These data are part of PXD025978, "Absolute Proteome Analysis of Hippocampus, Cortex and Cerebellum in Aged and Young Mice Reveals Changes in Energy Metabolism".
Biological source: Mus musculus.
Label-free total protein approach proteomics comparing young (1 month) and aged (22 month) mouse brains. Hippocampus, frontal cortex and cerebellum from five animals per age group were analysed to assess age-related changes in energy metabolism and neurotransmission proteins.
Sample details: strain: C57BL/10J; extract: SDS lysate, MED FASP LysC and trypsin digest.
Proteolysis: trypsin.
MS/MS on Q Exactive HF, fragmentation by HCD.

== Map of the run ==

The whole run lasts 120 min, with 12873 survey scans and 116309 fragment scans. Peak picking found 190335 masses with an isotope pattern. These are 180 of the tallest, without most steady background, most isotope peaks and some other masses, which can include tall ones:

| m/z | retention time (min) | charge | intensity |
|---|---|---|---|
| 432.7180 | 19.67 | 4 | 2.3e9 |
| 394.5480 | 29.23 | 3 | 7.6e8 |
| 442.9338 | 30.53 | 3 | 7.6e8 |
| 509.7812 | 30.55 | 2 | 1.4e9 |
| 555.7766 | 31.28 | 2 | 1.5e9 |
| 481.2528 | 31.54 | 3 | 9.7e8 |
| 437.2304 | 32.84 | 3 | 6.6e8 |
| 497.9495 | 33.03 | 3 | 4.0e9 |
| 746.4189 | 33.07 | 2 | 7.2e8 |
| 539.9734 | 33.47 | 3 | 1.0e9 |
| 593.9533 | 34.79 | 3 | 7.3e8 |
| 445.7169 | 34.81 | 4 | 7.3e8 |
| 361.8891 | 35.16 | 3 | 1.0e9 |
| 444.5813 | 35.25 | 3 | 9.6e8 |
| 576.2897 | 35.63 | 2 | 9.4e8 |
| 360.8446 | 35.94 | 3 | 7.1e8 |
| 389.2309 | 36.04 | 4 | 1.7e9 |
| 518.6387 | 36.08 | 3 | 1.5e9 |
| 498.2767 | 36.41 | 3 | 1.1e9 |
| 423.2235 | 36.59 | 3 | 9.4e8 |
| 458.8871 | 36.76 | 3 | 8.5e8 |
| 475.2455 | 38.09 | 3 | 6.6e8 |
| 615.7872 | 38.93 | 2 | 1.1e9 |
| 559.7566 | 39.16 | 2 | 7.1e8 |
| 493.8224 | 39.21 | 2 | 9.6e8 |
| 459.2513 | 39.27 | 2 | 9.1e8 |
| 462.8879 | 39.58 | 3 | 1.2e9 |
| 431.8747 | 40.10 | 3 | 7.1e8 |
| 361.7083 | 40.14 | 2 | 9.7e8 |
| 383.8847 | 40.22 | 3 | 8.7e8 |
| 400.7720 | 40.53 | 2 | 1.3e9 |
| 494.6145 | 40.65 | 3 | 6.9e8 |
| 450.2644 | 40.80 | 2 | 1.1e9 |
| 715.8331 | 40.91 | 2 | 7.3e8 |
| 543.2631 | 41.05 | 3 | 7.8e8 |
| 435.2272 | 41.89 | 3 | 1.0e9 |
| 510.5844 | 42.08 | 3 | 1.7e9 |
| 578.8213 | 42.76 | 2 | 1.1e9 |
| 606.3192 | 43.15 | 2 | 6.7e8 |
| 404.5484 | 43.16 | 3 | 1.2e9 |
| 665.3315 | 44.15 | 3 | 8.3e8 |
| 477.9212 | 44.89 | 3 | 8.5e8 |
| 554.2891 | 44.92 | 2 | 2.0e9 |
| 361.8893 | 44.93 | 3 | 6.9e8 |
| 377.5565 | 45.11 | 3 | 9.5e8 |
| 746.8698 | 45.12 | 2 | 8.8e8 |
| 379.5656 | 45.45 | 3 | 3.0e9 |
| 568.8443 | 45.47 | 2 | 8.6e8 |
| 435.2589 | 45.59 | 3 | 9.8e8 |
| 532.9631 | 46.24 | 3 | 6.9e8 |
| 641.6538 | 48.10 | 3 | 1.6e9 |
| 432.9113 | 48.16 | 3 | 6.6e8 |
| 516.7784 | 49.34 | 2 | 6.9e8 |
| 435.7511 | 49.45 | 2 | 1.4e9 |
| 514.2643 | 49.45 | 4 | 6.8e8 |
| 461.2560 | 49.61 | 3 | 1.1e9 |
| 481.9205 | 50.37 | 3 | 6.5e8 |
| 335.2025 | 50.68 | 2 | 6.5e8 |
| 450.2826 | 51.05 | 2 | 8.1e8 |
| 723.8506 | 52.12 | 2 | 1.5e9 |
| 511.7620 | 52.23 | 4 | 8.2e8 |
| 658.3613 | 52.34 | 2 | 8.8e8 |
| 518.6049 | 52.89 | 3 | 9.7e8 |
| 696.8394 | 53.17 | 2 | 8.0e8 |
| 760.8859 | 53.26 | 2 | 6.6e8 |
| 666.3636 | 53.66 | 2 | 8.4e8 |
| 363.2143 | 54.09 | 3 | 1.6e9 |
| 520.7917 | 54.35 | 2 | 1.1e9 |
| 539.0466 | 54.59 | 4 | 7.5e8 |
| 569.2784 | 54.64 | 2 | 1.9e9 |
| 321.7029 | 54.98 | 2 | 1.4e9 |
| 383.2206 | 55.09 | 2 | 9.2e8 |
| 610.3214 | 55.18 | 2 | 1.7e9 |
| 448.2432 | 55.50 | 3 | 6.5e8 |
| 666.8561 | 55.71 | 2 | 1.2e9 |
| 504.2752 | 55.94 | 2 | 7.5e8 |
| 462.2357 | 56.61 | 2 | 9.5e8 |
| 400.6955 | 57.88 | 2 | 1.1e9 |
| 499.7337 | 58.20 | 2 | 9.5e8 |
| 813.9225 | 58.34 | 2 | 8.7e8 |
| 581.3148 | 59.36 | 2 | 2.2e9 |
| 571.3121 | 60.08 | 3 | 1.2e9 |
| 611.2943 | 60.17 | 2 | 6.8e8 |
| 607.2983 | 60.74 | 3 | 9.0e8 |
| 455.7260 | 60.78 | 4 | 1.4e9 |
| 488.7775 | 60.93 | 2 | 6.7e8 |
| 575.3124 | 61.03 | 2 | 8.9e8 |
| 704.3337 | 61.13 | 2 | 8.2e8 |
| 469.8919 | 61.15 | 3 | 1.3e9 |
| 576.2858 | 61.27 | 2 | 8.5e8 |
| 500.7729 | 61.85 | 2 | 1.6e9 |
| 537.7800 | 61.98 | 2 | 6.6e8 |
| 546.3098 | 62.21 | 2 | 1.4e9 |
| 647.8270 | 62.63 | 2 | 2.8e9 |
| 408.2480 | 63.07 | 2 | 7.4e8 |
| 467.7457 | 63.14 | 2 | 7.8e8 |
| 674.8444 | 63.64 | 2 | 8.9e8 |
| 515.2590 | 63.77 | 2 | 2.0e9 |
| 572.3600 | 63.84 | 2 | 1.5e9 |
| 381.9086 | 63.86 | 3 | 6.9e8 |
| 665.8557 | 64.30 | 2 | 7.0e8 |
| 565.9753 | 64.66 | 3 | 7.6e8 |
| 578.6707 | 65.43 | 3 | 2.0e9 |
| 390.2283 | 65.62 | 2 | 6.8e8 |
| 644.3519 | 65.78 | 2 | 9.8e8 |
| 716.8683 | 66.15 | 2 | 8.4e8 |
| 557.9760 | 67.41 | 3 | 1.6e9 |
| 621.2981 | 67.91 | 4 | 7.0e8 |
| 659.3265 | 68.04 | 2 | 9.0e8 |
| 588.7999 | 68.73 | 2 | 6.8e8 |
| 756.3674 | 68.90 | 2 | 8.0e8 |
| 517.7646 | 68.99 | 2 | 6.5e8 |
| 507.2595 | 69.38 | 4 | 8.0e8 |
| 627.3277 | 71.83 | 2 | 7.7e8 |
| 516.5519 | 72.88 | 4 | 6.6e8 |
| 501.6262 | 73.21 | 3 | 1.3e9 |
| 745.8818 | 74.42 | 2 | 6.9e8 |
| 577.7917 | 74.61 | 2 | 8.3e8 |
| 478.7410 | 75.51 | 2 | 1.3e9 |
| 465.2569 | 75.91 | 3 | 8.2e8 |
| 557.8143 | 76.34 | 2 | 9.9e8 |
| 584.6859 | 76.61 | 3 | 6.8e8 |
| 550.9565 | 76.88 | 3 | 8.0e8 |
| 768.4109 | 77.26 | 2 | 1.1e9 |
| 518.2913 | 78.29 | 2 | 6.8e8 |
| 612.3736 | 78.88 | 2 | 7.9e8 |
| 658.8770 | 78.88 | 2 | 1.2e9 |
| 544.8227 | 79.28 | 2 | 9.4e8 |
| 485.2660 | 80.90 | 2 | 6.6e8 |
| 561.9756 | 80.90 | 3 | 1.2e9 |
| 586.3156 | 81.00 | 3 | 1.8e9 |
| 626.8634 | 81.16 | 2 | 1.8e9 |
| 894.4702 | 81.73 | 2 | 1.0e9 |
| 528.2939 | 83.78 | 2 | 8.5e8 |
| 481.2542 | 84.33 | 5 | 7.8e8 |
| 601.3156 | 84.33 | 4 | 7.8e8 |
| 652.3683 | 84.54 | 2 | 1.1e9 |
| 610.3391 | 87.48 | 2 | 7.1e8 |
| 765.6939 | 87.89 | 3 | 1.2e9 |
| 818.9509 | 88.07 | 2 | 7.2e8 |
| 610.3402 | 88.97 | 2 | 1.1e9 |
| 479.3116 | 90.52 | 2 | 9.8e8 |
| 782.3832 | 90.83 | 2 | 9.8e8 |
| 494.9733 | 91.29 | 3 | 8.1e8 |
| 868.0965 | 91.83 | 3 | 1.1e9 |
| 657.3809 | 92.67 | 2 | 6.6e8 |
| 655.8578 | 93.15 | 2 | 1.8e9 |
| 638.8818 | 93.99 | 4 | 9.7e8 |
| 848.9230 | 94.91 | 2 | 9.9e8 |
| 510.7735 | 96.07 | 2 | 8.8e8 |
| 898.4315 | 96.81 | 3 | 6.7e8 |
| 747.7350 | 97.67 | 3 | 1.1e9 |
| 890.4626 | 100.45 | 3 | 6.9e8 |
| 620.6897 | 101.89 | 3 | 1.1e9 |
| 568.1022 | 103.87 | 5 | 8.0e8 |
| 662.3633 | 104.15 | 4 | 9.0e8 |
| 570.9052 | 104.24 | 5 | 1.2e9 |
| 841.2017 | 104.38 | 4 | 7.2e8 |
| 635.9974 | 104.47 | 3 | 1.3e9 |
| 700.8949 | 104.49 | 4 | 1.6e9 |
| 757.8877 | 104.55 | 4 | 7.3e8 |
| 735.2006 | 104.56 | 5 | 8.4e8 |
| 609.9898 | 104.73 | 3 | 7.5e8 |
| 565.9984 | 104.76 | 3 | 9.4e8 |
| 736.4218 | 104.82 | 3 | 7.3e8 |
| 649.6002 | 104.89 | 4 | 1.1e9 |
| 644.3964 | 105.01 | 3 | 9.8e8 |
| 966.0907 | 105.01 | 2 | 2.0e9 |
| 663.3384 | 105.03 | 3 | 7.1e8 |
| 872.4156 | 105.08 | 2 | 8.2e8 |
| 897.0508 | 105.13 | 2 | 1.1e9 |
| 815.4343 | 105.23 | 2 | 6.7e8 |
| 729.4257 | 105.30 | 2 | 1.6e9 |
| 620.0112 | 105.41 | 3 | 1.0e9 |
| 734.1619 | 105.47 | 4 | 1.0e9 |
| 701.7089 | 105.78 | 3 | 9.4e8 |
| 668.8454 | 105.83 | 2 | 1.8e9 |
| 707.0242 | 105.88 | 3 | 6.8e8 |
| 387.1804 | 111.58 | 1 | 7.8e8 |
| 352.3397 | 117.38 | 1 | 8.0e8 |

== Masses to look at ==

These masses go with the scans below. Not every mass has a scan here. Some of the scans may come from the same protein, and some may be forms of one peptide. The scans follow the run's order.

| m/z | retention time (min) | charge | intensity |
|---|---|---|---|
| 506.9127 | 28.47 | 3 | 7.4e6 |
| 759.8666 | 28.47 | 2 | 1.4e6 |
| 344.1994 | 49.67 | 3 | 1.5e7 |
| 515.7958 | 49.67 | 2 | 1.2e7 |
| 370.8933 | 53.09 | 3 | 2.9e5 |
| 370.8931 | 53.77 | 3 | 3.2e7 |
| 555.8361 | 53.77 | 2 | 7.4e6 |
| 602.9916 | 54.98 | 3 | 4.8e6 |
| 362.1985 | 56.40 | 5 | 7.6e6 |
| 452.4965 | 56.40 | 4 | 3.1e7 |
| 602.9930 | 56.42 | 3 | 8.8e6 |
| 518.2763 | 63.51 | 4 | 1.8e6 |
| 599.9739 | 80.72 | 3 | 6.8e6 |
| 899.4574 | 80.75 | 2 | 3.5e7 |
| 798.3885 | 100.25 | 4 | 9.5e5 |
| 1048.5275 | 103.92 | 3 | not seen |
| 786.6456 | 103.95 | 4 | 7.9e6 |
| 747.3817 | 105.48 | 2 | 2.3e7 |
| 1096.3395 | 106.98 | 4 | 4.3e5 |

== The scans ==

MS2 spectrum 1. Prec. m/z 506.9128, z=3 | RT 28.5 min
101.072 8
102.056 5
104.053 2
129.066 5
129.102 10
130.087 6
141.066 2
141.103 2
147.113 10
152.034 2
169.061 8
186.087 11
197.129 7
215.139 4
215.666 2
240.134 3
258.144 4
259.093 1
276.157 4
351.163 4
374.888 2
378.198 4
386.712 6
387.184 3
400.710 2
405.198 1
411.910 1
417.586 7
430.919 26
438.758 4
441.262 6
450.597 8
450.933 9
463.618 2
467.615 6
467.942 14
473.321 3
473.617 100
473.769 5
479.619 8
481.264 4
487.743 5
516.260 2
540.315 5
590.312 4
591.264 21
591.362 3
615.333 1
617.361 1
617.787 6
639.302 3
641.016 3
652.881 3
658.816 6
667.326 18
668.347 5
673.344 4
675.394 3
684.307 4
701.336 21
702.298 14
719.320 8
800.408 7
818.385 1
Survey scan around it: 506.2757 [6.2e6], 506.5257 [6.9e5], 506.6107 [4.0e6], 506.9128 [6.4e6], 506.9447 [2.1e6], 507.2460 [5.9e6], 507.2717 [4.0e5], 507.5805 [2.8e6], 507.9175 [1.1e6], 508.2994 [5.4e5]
Fragment assignments: 147.113 = y1, 276.157 = y2, 405.198 = y3, 591.264 = y5, 719.320 = y6, 818.385 = y7, 617.787 = y10++, 667.326 = y11++, 186.087 = b2, 441.262 = b4, 701.336 = b6, 800.408 = b7, 400.710 = b7++, 129.102 = y1-H2O, 130.087 = y1-NH3, 258.144 = y2-H2O, 387.184 = y3-H2O, 702.298 = y6-NH3, 351.163 = y6-H2O++, 658.816 = y11-NH3++, 169.061 = b2-NH3, 684.307 = b6-NH3, 673.344 = a6, 516.260 = VRME internal, 101.072 = imm. Q, 102.056 = imm. E, 104.053 = imm. M
Leading candidate: GQVRMEVQGEEEK, probability 0.99
From: Peroxisomal membrane protein PEX14 (Pex14, Q9R0A0)

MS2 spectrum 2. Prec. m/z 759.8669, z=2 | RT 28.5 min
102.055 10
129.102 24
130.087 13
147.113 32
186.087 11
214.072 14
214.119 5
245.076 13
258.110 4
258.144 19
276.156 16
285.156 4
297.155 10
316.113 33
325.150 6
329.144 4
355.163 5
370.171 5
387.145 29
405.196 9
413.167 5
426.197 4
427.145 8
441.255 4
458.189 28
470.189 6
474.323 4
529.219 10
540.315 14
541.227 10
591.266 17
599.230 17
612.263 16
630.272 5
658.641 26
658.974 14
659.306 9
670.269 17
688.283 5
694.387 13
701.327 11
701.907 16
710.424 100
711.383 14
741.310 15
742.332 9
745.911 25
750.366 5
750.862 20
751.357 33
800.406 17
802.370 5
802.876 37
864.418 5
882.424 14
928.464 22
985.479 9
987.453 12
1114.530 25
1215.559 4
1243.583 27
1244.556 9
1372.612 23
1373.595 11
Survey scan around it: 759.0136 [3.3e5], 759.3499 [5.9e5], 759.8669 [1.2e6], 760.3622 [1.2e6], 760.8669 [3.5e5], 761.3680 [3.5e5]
Same neutral mass as scan 1, at another charge and at about the same time. Recurring here: that scan's b2, b4, b7, y1, y2, y3 and y5.
Fragment assignments: 147.113 = y1, 276.156 = y2, 405.196 = y3, 591.266 = y5, 186.087 = b2, 285.156 = b3, 441.255 = b4, 800.406 = b7, 928.464 = b8, 985.479 = b9, 1114.530 = b10, 1243.583 = b11, 1372.612 = b12, 129.102 = y1-H2O, 130.087 = y1-NH3, 258.144 = y2-H2O, 750.862 = parent-H2O++, 751.357 = parent-NH3++, 316.113 = GEE internal, 102.055 = imm. E
Leading candidate: GQVRMEVQGEEEK, probability 0.99
From: Peroxisomal membrane protein PEX14 (Pex14, Q9R0A0)

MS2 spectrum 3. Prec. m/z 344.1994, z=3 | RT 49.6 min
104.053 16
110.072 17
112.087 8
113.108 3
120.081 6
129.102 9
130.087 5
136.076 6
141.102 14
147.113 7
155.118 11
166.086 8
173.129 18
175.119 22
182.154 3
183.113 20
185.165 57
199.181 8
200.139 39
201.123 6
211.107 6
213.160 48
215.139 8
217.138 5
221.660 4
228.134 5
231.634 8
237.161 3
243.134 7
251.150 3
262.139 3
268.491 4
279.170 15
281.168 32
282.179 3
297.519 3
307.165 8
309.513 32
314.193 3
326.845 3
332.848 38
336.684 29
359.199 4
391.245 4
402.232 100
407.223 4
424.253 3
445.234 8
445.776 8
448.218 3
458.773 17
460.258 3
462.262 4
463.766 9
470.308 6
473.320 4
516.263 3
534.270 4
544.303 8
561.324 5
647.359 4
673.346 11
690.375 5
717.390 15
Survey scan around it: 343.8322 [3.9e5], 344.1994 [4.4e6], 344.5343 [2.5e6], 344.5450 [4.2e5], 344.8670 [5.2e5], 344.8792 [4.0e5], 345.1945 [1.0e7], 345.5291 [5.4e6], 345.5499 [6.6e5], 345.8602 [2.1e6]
Fragment assignments: 175.119 = y1, 462.262 = y3, 231.634 = y3++, 561.324 = y4, 281.168 = y4++, 690.375 = y5, 402.232 = y6++, 268.491 = y6+++, 458.773 = y7++, 228.134 = b2, 314.193 = y2-NH3, 445.234 = y3-NH3, 544.303 = y4-NH3, 673.346 = y5-NH3, 336.684 = y5-H2O++, 211.107 = b2-NH3, 200.139 = a2, 215.139 = IE-CO internal, 243.134 = IE internal, 516.263 = EVMR internal, 104.053 = imm. M, 112.087 = imm. R-NH3
Leading candidate: NLIEVMRR, probability 0.99
From: Sorting and assembly machinery component 50 homolog (Samm50, Q8BGH2)

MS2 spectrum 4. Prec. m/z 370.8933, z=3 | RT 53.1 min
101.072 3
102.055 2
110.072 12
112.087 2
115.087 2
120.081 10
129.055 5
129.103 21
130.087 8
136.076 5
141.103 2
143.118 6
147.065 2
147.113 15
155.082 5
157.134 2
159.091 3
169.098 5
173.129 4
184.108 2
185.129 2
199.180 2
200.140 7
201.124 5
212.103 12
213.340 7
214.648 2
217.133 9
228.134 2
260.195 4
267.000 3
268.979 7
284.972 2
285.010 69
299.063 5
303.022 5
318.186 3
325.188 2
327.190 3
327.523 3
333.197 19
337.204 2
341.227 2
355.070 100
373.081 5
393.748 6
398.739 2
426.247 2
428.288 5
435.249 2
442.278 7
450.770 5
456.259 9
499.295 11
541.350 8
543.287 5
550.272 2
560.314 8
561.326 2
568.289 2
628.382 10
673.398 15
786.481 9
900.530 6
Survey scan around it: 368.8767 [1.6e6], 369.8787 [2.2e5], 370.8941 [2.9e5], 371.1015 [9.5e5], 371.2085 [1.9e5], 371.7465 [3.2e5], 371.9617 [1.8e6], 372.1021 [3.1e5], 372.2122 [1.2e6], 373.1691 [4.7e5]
Fragment assignments: 147.113 = y1, 560.314 = y5, 673.398 = y6, 337.204 = y6++, 786.481 = y7, 393.748 = y7++, 900.530 = y8, 450.770 = y8++, 499.295 = y9++, 333.197 = y9+++, 325.188 = b3, 129.103 = y1-H2O, 130.087 = y1-NH3, 543.287 = y5-NH3, 102.055 = imm. E, 112.087 = imm. R-NH3
Leading candidate: LPNLLGRAEK, probability 0.99
From: Sorting and assembly machinery component 50 homolog (Samm50, Q8BGH2)

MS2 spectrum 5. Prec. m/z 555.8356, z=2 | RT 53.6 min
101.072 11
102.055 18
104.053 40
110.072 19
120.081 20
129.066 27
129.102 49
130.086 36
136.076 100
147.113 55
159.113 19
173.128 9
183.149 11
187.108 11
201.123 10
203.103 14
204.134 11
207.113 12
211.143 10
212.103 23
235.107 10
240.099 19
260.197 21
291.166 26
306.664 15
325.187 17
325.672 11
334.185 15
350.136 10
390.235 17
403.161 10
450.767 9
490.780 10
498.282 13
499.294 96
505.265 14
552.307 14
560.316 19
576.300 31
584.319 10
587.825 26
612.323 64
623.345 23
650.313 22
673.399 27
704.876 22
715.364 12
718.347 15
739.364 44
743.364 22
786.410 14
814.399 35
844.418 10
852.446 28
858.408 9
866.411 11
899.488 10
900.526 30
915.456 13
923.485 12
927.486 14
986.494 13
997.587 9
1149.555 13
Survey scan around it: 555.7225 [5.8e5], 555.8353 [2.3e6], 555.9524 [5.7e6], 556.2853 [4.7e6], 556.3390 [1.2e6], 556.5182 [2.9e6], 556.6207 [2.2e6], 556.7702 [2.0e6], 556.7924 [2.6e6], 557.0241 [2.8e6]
The same neutral mass as scan 4, in a different charge state. Recurring here: that scan's b3, y1, y5, y6, y8, y8++ and y9++.
Fragment assignments: 147.113 = y1, 560.316 = y5, 673.399 = y6, 900.526 = y8, 450.767 = y8++, 997.587 = y9, 499.294 = y9++, 211.143 = b2, 325.187 = b3, 129.102 = y1-H2O, 130.086 = y1-NH3, 490.780 = y9-NH3++, 183.149 = a2, 102.055 = imm. E
Leading candidate: LPNLLGRAEK, probability 0.99
From: Sorting and assembly machinery component 50 homolog (Samm50, Q8BGH2)
Probable co-eluting peptide: NRVQNMALYADVSGK (3+), giving 204.134 = y2, 291.166 = y3, 390.235 = y4, 498.282 = b4, 505.265 = y5, 576.300 = y6, 612.323 = b5, 739.364 = y7, 743.364 = b6, 814.399 = b7, 852.446 = y8, 923.485 = y9, 927.486 = b8

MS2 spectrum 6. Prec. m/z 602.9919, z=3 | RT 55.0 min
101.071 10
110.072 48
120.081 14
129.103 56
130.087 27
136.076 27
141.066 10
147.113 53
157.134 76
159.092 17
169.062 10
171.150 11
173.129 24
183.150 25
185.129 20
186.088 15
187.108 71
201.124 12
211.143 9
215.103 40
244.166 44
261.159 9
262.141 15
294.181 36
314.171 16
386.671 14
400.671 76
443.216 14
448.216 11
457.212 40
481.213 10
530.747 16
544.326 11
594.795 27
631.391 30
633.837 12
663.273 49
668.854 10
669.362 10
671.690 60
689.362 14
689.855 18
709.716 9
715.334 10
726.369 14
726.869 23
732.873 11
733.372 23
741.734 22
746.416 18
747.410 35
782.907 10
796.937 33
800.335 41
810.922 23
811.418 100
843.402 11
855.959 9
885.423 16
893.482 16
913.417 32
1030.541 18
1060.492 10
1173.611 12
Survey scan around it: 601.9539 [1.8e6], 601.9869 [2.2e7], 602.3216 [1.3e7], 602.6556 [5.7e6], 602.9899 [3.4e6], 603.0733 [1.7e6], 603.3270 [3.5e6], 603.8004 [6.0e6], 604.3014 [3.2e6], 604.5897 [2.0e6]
Fragment assignments: 147.113 = y1, 631.391 = y6, 746.416 = y7, 893.482 = y8, 1030.541 = y9, 633.837 = y11++, 747.410 = y13++, 796.937 = y14++, 215.103 = b2, 314.171 = b3, 129.103 = y1-H2O, 130.087 = y1-NH3, 689.362 = y12-NH3++, 187.108 = a2, 101.071 = imm. Q, 110.072 = imm. H, 120.081 = imm. F
Leading candidate: DVVVQHVHFDGLGRTK, probability 0.99
From: Sorting and assembly machinery component 50 homolog (Samm50, Q8BGH2)

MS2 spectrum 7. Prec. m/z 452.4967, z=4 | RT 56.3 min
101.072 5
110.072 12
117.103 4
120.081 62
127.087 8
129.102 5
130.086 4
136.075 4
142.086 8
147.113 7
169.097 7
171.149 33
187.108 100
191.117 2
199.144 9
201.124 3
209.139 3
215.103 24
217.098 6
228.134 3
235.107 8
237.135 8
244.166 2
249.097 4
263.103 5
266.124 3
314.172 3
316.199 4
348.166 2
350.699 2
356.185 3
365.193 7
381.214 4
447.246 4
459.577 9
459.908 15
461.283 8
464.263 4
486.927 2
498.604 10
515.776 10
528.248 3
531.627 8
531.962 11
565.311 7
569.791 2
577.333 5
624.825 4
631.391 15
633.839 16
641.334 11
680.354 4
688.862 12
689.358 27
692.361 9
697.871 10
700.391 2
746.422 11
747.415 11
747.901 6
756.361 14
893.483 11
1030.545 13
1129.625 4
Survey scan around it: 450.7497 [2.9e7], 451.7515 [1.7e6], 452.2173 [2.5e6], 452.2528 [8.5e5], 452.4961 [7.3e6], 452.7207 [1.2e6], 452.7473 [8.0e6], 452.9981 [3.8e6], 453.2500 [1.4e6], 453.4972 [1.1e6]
Same neutral mass as scan 6, in a different charge state. Recurring here: that scan's b2, b3, y1, y6, y7, y8, y9 and y11++.
Fragment assignments: 147.113 = y1, 461.283 = y4, 631.391 = y6, 316.199 = y6++, 746.422 = y7, 893.483 = y8, 447.246 = y8++, 1030.545 = y9, 515.776 = y9++, 1129.625 = y10, 565.311 = y10++, 633.839 = y11++, 697.871 = y12++, 498.604 = y13+++, 531.627 = y14+++, 215.103 = b2, 314.172 = b3, 129.102 = y1-H2O, 130.086 = y1-NH3, 688.862 = y12-H2O++, 689.358 = y12-NH3++, 187.108 = a2, 171.149 = VV-CO internal, 199.144 = VV internal, 209.139 = HV-CO internal, 228.134 = VQ internal, 235.107 = FD-CO internal, 237.135 = HV internal, 263.103 = FD internal, 266.124 = QH internal, 365.193 = VQH internal, 464.263 = VVQH internal, 101.072 = imm. Q, 110.072 = imm. H, 120.081 = imm. F, 531.962 = y14+++ isotope
Leading candidate: DVVVQHVHFDGLGRTK, probability 0.99
From: Sorting and assembly machinery component 50 homolog (Samm50, Q8BGH2)

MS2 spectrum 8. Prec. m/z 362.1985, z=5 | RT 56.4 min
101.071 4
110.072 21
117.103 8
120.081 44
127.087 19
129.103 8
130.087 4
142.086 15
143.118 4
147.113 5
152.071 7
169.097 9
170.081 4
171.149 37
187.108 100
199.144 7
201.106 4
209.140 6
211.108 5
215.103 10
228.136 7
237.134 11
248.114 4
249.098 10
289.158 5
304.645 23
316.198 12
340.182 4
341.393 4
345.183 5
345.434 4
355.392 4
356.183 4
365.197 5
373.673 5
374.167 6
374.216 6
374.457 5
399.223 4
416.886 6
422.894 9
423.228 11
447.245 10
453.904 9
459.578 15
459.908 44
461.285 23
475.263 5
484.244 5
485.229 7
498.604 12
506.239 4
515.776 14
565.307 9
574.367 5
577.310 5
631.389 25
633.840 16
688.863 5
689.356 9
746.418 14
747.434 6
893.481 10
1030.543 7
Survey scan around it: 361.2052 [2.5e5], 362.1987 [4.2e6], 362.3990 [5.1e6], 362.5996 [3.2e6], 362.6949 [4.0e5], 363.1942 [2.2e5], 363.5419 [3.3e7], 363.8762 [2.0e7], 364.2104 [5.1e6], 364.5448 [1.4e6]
Same neutral mass as scan 7, at another charge and at about the same time. Shared peaks include that scan's y7, y8, y8++, y9, y9++, y10++, y11++ and y13+++.
Fragment assignments: 147.113 = y1, 461.285 = y4, 574.367 = y5, 631.389 = y6, 316.198 = y6++, 746.418 = y7, 893.481 = y8, 447.245 = y8++, 1030.543 = y9, 515.776 = y9++, 565.307 = y10++, 633.840 = y11++, 422.894 = y11+++, 498.604 = y13+++, 215.103 = b2, 129.103 = y1-H2O, 130.087 = y1-NH3, 365.197 = y7-NH3++, 688.863 = y12-H2O++, 689.356 = y12-NH3++, 187.108 = a2, 171.149 = VV-CO internal, 199.144 = VV internal, 209.140 = HV-CO internal, 228.136 = VQ internal, 237.134 = HV internal, 101.071 = imm. Q, 110.072 = imm. H, 120.081 = imm. F, 423.228 = y11+++ isotope
Leading candidate: DVVVQHVHFDGLGRTK, probability 0.99
From: Sorting and assembly machinery component 50 homolog (Samm50, Q8BGH2)

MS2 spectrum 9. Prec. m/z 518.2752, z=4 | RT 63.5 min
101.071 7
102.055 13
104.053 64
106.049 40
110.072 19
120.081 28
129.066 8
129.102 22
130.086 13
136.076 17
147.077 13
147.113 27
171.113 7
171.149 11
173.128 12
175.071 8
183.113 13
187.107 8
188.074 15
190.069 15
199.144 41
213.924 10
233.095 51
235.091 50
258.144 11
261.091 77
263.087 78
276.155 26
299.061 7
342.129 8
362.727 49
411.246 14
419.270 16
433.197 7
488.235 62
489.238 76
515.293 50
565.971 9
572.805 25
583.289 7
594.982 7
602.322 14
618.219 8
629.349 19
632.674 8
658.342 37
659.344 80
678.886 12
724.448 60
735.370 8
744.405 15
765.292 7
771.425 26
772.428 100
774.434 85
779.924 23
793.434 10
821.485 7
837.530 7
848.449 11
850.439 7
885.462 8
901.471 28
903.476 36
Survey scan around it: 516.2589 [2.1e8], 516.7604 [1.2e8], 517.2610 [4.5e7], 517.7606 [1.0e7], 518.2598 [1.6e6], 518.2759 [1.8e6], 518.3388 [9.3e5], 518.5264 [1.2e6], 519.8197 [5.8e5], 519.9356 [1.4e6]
Fragment assignments: 515.293 = y9++, 572.805 = y10++, 629.349 = y11++, 678.886 = y12++, 744.405 = y13++, 779.924 = y14++, 848.449 = y15++, 565.971 = y15+++, 594.982 = y16+++, 632.674 = y17+++, 175.071 = b2, 583.289 = b6, 147.077 = a2, 104.053 = imm. M, 110.072 = imm. H
Leading candidate: SSLSHAMVIDSRNSSILPR, probability 0.99
From: Sorting and assembly machinery component 50 homolog (Samm50, Q8BGH2)

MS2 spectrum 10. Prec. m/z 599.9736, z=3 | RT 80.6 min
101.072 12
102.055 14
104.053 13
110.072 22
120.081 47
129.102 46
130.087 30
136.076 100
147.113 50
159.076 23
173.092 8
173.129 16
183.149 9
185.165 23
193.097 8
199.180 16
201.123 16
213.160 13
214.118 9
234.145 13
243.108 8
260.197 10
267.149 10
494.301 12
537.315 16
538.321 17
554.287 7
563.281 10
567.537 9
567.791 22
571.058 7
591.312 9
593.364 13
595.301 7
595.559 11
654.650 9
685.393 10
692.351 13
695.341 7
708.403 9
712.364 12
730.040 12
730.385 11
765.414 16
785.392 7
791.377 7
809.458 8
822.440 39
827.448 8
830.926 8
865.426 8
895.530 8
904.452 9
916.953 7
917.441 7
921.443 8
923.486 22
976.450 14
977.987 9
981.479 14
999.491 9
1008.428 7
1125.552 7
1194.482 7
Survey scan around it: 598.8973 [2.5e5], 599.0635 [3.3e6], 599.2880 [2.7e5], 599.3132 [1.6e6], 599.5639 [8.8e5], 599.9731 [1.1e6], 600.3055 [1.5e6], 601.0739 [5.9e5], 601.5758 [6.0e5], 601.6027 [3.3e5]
Fragment assignments: 147.113 = y1, 260.197 = y2, 494.301 = y4, 593.364 = y5, 708.403 = y6, 765.414 = y7, 822.440 = y8, 923.486 = y9, 214.118 = b2, 712.364 = b7, 129.102 = y1-H2O, 130.087 = y1-NH3, 1125.552 = y11-H2O, 563.281 = y11-H2O++, 695.341 = b7-NH3, 159.076 = TG internal, 243.108 = NQ internal, 101.072 = imm. Q, 102.055 = imm. E, 120.081 = imm. F, 136.076 = imm. Y
Leading candidate: VNQELAGYTGGDVSFIK, probability 0.99
From: Sorting and assembly machinery component 50 homolog (Samm50, Q8BGH2)

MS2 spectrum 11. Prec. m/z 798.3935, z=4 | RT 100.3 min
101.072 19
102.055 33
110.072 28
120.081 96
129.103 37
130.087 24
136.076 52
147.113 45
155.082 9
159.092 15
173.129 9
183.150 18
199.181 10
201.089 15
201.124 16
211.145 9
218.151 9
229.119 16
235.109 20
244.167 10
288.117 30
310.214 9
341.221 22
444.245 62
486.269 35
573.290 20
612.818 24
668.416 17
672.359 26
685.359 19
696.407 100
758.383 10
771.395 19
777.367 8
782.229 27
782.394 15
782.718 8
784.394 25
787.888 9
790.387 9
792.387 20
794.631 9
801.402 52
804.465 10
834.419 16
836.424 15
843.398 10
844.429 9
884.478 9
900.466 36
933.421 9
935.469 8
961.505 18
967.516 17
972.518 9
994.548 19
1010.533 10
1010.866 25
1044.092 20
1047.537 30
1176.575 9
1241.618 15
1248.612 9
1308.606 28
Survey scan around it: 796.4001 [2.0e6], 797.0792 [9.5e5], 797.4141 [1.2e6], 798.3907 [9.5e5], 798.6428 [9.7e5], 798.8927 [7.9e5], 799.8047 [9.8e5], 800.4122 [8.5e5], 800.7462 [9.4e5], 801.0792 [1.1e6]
Fragment assignments: 147.113 = y1, 218.151 = y2, 444.245 = y4, 573.290 = y5, 672.359 = y6, 801.402 = y7, 900.466 = y8, 1047.537 = y9, 1176.575 = y10, 486.269 = b4, 696.407 = b6, 967.516 = b9, 758.383 = b15++, 129.103 = y1-H2O, 130.087 = y1-NH3, 201.124 = y2-NH3, 834.419 = b17-H2O++, 668.416 = a6, 183.150 = PL-CO internal, 201.089 = EA internal, 211.145 = PL internal, 229.119 = VE internal, 102.055 = imm. E, 120.081 = imm. F
Leading candidate: RSLEPLPSSGTDFGALGEEAEFVEVEPEAK, probability 0.90
From: Sorting and assembly machinery component 50 homolog (Samm50, Q8BGH2)

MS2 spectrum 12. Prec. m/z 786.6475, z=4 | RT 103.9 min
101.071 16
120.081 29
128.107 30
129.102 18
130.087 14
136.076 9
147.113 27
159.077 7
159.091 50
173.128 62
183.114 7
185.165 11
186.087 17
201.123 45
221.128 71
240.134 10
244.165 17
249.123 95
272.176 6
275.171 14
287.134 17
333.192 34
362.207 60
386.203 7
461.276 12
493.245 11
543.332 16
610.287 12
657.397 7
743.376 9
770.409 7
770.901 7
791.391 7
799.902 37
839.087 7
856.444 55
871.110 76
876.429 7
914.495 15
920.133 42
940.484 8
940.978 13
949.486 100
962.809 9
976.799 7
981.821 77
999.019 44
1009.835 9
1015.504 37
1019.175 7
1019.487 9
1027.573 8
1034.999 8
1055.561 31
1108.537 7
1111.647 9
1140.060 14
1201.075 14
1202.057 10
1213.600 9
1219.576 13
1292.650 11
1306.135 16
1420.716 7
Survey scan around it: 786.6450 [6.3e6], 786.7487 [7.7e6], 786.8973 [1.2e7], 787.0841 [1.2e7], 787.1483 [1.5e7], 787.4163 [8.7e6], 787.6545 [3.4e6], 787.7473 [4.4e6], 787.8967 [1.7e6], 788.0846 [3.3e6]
Fragment assignments: 147.113 = y1, 333.192 = y2, 543.332 = y4, 940.484 = y7, 770.409 = y13++, 1306.135 = y22++, 871.110 = y22+++, 920.133 = y23+++, 962.809 = y24+++, 981.821 = y25+++, 1015.504 = y26+++, 201.123 = b2, 386.203 = b4, 129.102 = y1-H2O, 130.087 = y1-NH3, 183.114 = b2-H2O, 240.134 = b3-H2O, 173.128 = a2, 287.134 = TGQ internal, 101.071 = imm. Q, 120.081 = imm. F, 136.076 = imm. Y, 159.091 = imm. W
Leading candidate: VTGQFPWSSLRETDRGVSAEYSFPLWK, probability 0.90
From: Sorting and assembly machinery component 50 homolog (Samm50, Q8BGH2)

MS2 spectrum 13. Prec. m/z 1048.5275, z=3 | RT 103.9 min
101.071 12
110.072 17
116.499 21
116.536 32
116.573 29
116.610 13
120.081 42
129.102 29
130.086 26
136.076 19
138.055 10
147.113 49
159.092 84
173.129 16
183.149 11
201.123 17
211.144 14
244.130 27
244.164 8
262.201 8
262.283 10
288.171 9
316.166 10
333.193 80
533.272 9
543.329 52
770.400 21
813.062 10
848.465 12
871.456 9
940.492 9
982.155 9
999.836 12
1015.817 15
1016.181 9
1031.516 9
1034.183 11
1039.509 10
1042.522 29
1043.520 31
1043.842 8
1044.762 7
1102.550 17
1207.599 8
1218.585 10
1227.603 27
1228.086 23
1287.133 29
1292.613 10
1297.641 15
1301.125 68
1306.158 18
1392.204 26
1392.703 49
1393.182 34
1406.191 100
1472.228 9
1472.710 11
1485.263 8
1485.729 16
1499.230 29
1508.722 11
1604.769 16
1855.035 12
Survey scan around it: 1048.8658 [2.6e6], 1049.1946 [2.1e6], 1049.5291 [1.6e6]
The same neutral mass as scan 12, at another charge and at about the same time. Recurring here: scan 12's b2, y1, y2, y4, y7, y13++ and y22++.
Fragment assignments: 147.113 = y1, 333.193 = y2, 543.329 = y4, 940.492 = y7, 1227.603 = y10, 770.400 = y13++, 1306.158 = y22++, 1472.228 = y25++, 201.123 = b2, 533.272 = b5, 1604.769 = b14, 1102.550 = b20++, 1301.125 = b23++, 1406.191 = b25++, 1499.230 = b26++, 129.102 = y1-H2O, 130.086 = y1-NH3, 316.166 = y2-NH3, 1297.641 = y22-NH3++, 1472.710 = b13-NH3, 1218.585 = b22-H2O++, 1292.613 = b23-NH3++, 173.129 = a2, 1042.522 = parent-H2O+++, 183.149 = PL-CO internal, 211.144 = PL internal, 244.130 = GVS internal, 101.071 = imm. Q, 120.081 = imm. F, 136.076 = imm. Y, 159.092 = imm. W
Leading candidate: VTGQFPWSSLRETDRGVSAEYSFPLWK, probability 0.90
From: Sorting and assembly machinery component 50 homolog (Samm50, Q8BGH2)

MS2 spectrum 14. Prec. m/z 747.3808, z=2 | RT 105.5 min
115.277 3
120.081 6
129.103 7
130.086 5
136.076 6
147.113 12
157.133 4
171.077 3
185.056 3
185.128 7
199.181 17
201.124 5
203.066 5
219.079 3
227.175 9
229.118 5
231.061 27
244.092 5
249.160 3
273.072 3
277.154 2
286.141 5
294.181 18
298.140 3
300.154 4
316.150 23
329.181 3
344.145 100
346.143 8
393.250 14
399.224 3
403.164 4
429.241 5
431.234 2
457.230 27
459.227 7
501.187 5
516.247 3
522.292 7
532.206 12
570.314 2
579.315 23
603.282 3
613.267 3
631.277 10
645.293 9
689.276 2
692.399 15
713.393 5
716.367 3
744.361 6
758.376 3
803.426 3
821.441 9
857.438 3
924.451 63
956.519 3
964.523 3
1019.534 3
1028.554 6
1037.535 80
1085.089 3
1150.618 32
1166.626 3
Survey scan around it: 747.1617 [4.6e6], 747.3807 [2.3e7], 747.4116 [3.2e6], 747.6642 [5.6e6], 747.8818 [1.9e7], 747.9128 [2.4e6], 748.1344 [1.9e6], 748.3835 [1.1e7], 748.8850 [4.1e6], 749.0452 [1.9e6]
Fragment assignments: 147.113 = y1, 294.181 = y2, 393.250 = y3, 522.292 = y4, 579.315 = y5, 692.399 = y6, 821.441 = y7, 924.451 = y8, 1037.535 = y9, 1150.618 = y10, 231.061 = b2, 344.145 = b3, 457.230 = b4, 570.314 = b5, 129.103 = y1-H2O, 130.086 = y1-NH3, 277.154 = y2-NH3, 803.426 = y7-H2O, 203.066 = a2, 316.150 = a3, 199.181 = II-CO internal, 201.124 = DI-CO internal, 227.175 = II internal, 229.118 = DI internal, 286.141 = GEV internal, 300.154 = EIG internal, 346.143 = ICE internal, 399.224 = IGEV internal, 403.164 = CEIG internal, 459.227 = IICE internal, 120.081 = imm. F
Leading candidate: DDIIICEIGEVFK, probability 0.99
From: Sorting and assembly machinery component 50 homolog (Samm50, Q8BGH2)

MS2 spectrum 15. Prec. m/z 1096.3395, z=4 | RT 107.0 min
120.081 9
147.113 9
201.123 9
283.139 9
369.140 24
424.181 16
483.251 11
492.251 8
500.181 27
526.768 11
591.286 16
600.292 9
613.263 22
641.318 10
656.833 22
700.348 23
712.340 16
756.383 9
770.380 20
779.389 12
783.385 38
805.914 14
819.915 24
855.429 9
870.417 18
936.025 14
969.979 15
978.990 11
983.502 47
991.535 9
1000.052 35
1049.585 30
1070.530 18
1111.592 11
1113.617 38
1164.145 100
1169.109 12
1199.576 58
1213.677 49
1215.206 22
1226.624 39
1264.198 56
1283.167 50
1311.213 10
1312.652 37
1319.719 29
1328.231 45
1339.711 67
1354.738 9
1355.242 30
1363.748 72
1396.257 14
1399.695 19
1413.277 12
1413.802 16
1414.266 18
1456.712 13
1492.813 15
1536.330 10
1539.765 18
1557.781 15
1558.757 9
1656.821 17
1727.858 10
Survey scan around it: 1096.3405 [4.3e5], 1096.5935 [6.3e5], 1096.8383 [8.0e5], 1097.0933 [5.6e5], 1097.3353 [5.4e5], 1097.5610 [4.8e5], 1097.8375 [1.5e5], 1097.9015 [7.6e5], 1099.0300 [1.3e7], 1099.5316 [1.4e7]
Fragment assignments: 147.113 = y1, 936.025 = y16++, 1000.052 = y17++, 1049.585 = y18++, 1113.617 = y19++, 1164.145 = y20++, 1213.677 = y21++, 1264.198 = y22++, 1328.231 = y23++, 1363.748 = y24++, 1413.277 = y25++, 641.318 = b5, 712.340 = b6, 783.385 = b7, 870.417 = b8, 983.502 = b9, 492.251 = b9++, 1070.530 = b10, 1199.576 = b11, 600.292 = b11++, 1312.652 = b12, 656.833 = b12++, 1399.695 = b13, 700.348 = b13++, 1456.712 = b14, 1557.781 = b15, 779.389 = b15++, 1656.821 = b16, 1727.858 = b17, 978.990 = b19++, 991.535 = y17-NH3++, 1319.719 = y23-NH3++, 1354.738 = y24-H2O++, 1355.242 = y24-NH3++, 483.251 = b9-H2O++, 526.768 = b10-H2O++, 591.286 = b11-H2O++, 1539.765 = b15-H2O, 770.380 = b15-H2O++, 819.915 = b16-H2O++, 855.429 = b17-H2O++, 969.979 = b19-H2O++, 201.123 = SL internal
Leading candidate: [-17.0265]-QLERMAASLSELSGTVAQTVTQVQTTLASVQELLRQQQQK, probability 0.90
From: Peroxisomal membrane protein PEX14 (Pex14, Q9R0A0)

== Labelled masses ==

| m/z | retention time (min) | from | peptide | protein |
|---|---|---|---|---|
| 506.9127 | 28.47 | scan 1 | GQVRMEVQGEEEK | Pex14 |
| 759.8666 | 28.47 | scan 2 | GQVRMEVQGEEEK | Pex14 |
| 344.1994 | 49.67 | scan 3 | NLIEVMRR | Samm50 |
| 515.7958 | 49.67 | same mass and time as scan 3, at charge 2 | NLIEVMRR | Samm50 |
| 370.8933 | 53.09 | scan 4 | LPNLLGRAEK | Samm50 |
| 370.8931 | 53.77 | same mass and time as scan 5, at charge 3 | LPNLLGRAEK | Samm50 |
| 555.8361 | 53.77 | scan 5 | LPNLLGRAEK | Samm50 |
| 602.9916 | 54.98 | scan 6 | DVVVQHVHFDGLGRTK | Samm50 |
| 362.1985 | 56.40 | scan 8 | DVVVQHVHFDGLGRTK | Samm50 |
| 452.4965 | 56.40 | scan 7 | DVVVQHVHFDGLGRTK | Samm50 |
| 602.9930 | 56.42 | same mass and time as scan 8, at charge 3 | DVVVQHVHFDGLGRTK | Samm50 |
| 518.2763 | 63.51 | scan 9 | SSLSHAMVIDSRNSSILPR | Samm50 |
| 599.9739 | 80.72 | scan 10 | VNQELAGYTGGDVSFIK | Samm50 |
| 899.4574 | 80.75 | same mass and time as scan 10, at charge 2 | VNQELAGYTGGDVSFIK | Samm50 |
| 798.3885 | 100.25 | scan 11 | RSLEPLPSSGTDFGALGEEAEFVEVEPEAK | Samm50 |
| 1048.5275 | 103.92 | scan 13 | VTGQFPWSSLRETDRGVSAEYSFPLWK | Samm50 |
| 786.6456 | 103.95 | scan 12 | VTGQFPWSSLRETDRGVSAEYSFPLWK | Samm50 |
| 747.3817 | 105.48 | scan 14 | DDIIICEIGEVFK | Samm50 |
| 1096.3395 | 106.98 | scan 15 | [-17.0265]-QLERMAASLSELSGTVAQTVTQVQTTLASVQELLRQQQQK | Pex14 |

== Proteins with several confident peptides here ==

- Scans 1, 2 and 15: 2 peptides of Peroxisomal membrane protein PEX14 (Pex14, Q9R0A0). These scans cover residues 144-183 and 307-319 of its 376 residues.
- Scans 3, 4, 5, 6, 7, 8, 9, 10, 11, 12, 13 and 14: 8 peptides of Sorting and assembly machinery component 50 homolog (Samm50, Q8BGH2). These scans cover residues 7-36, 44-72, 75-82, 149-158, 195-221, 256-274 and 281-297 of its 469 residues.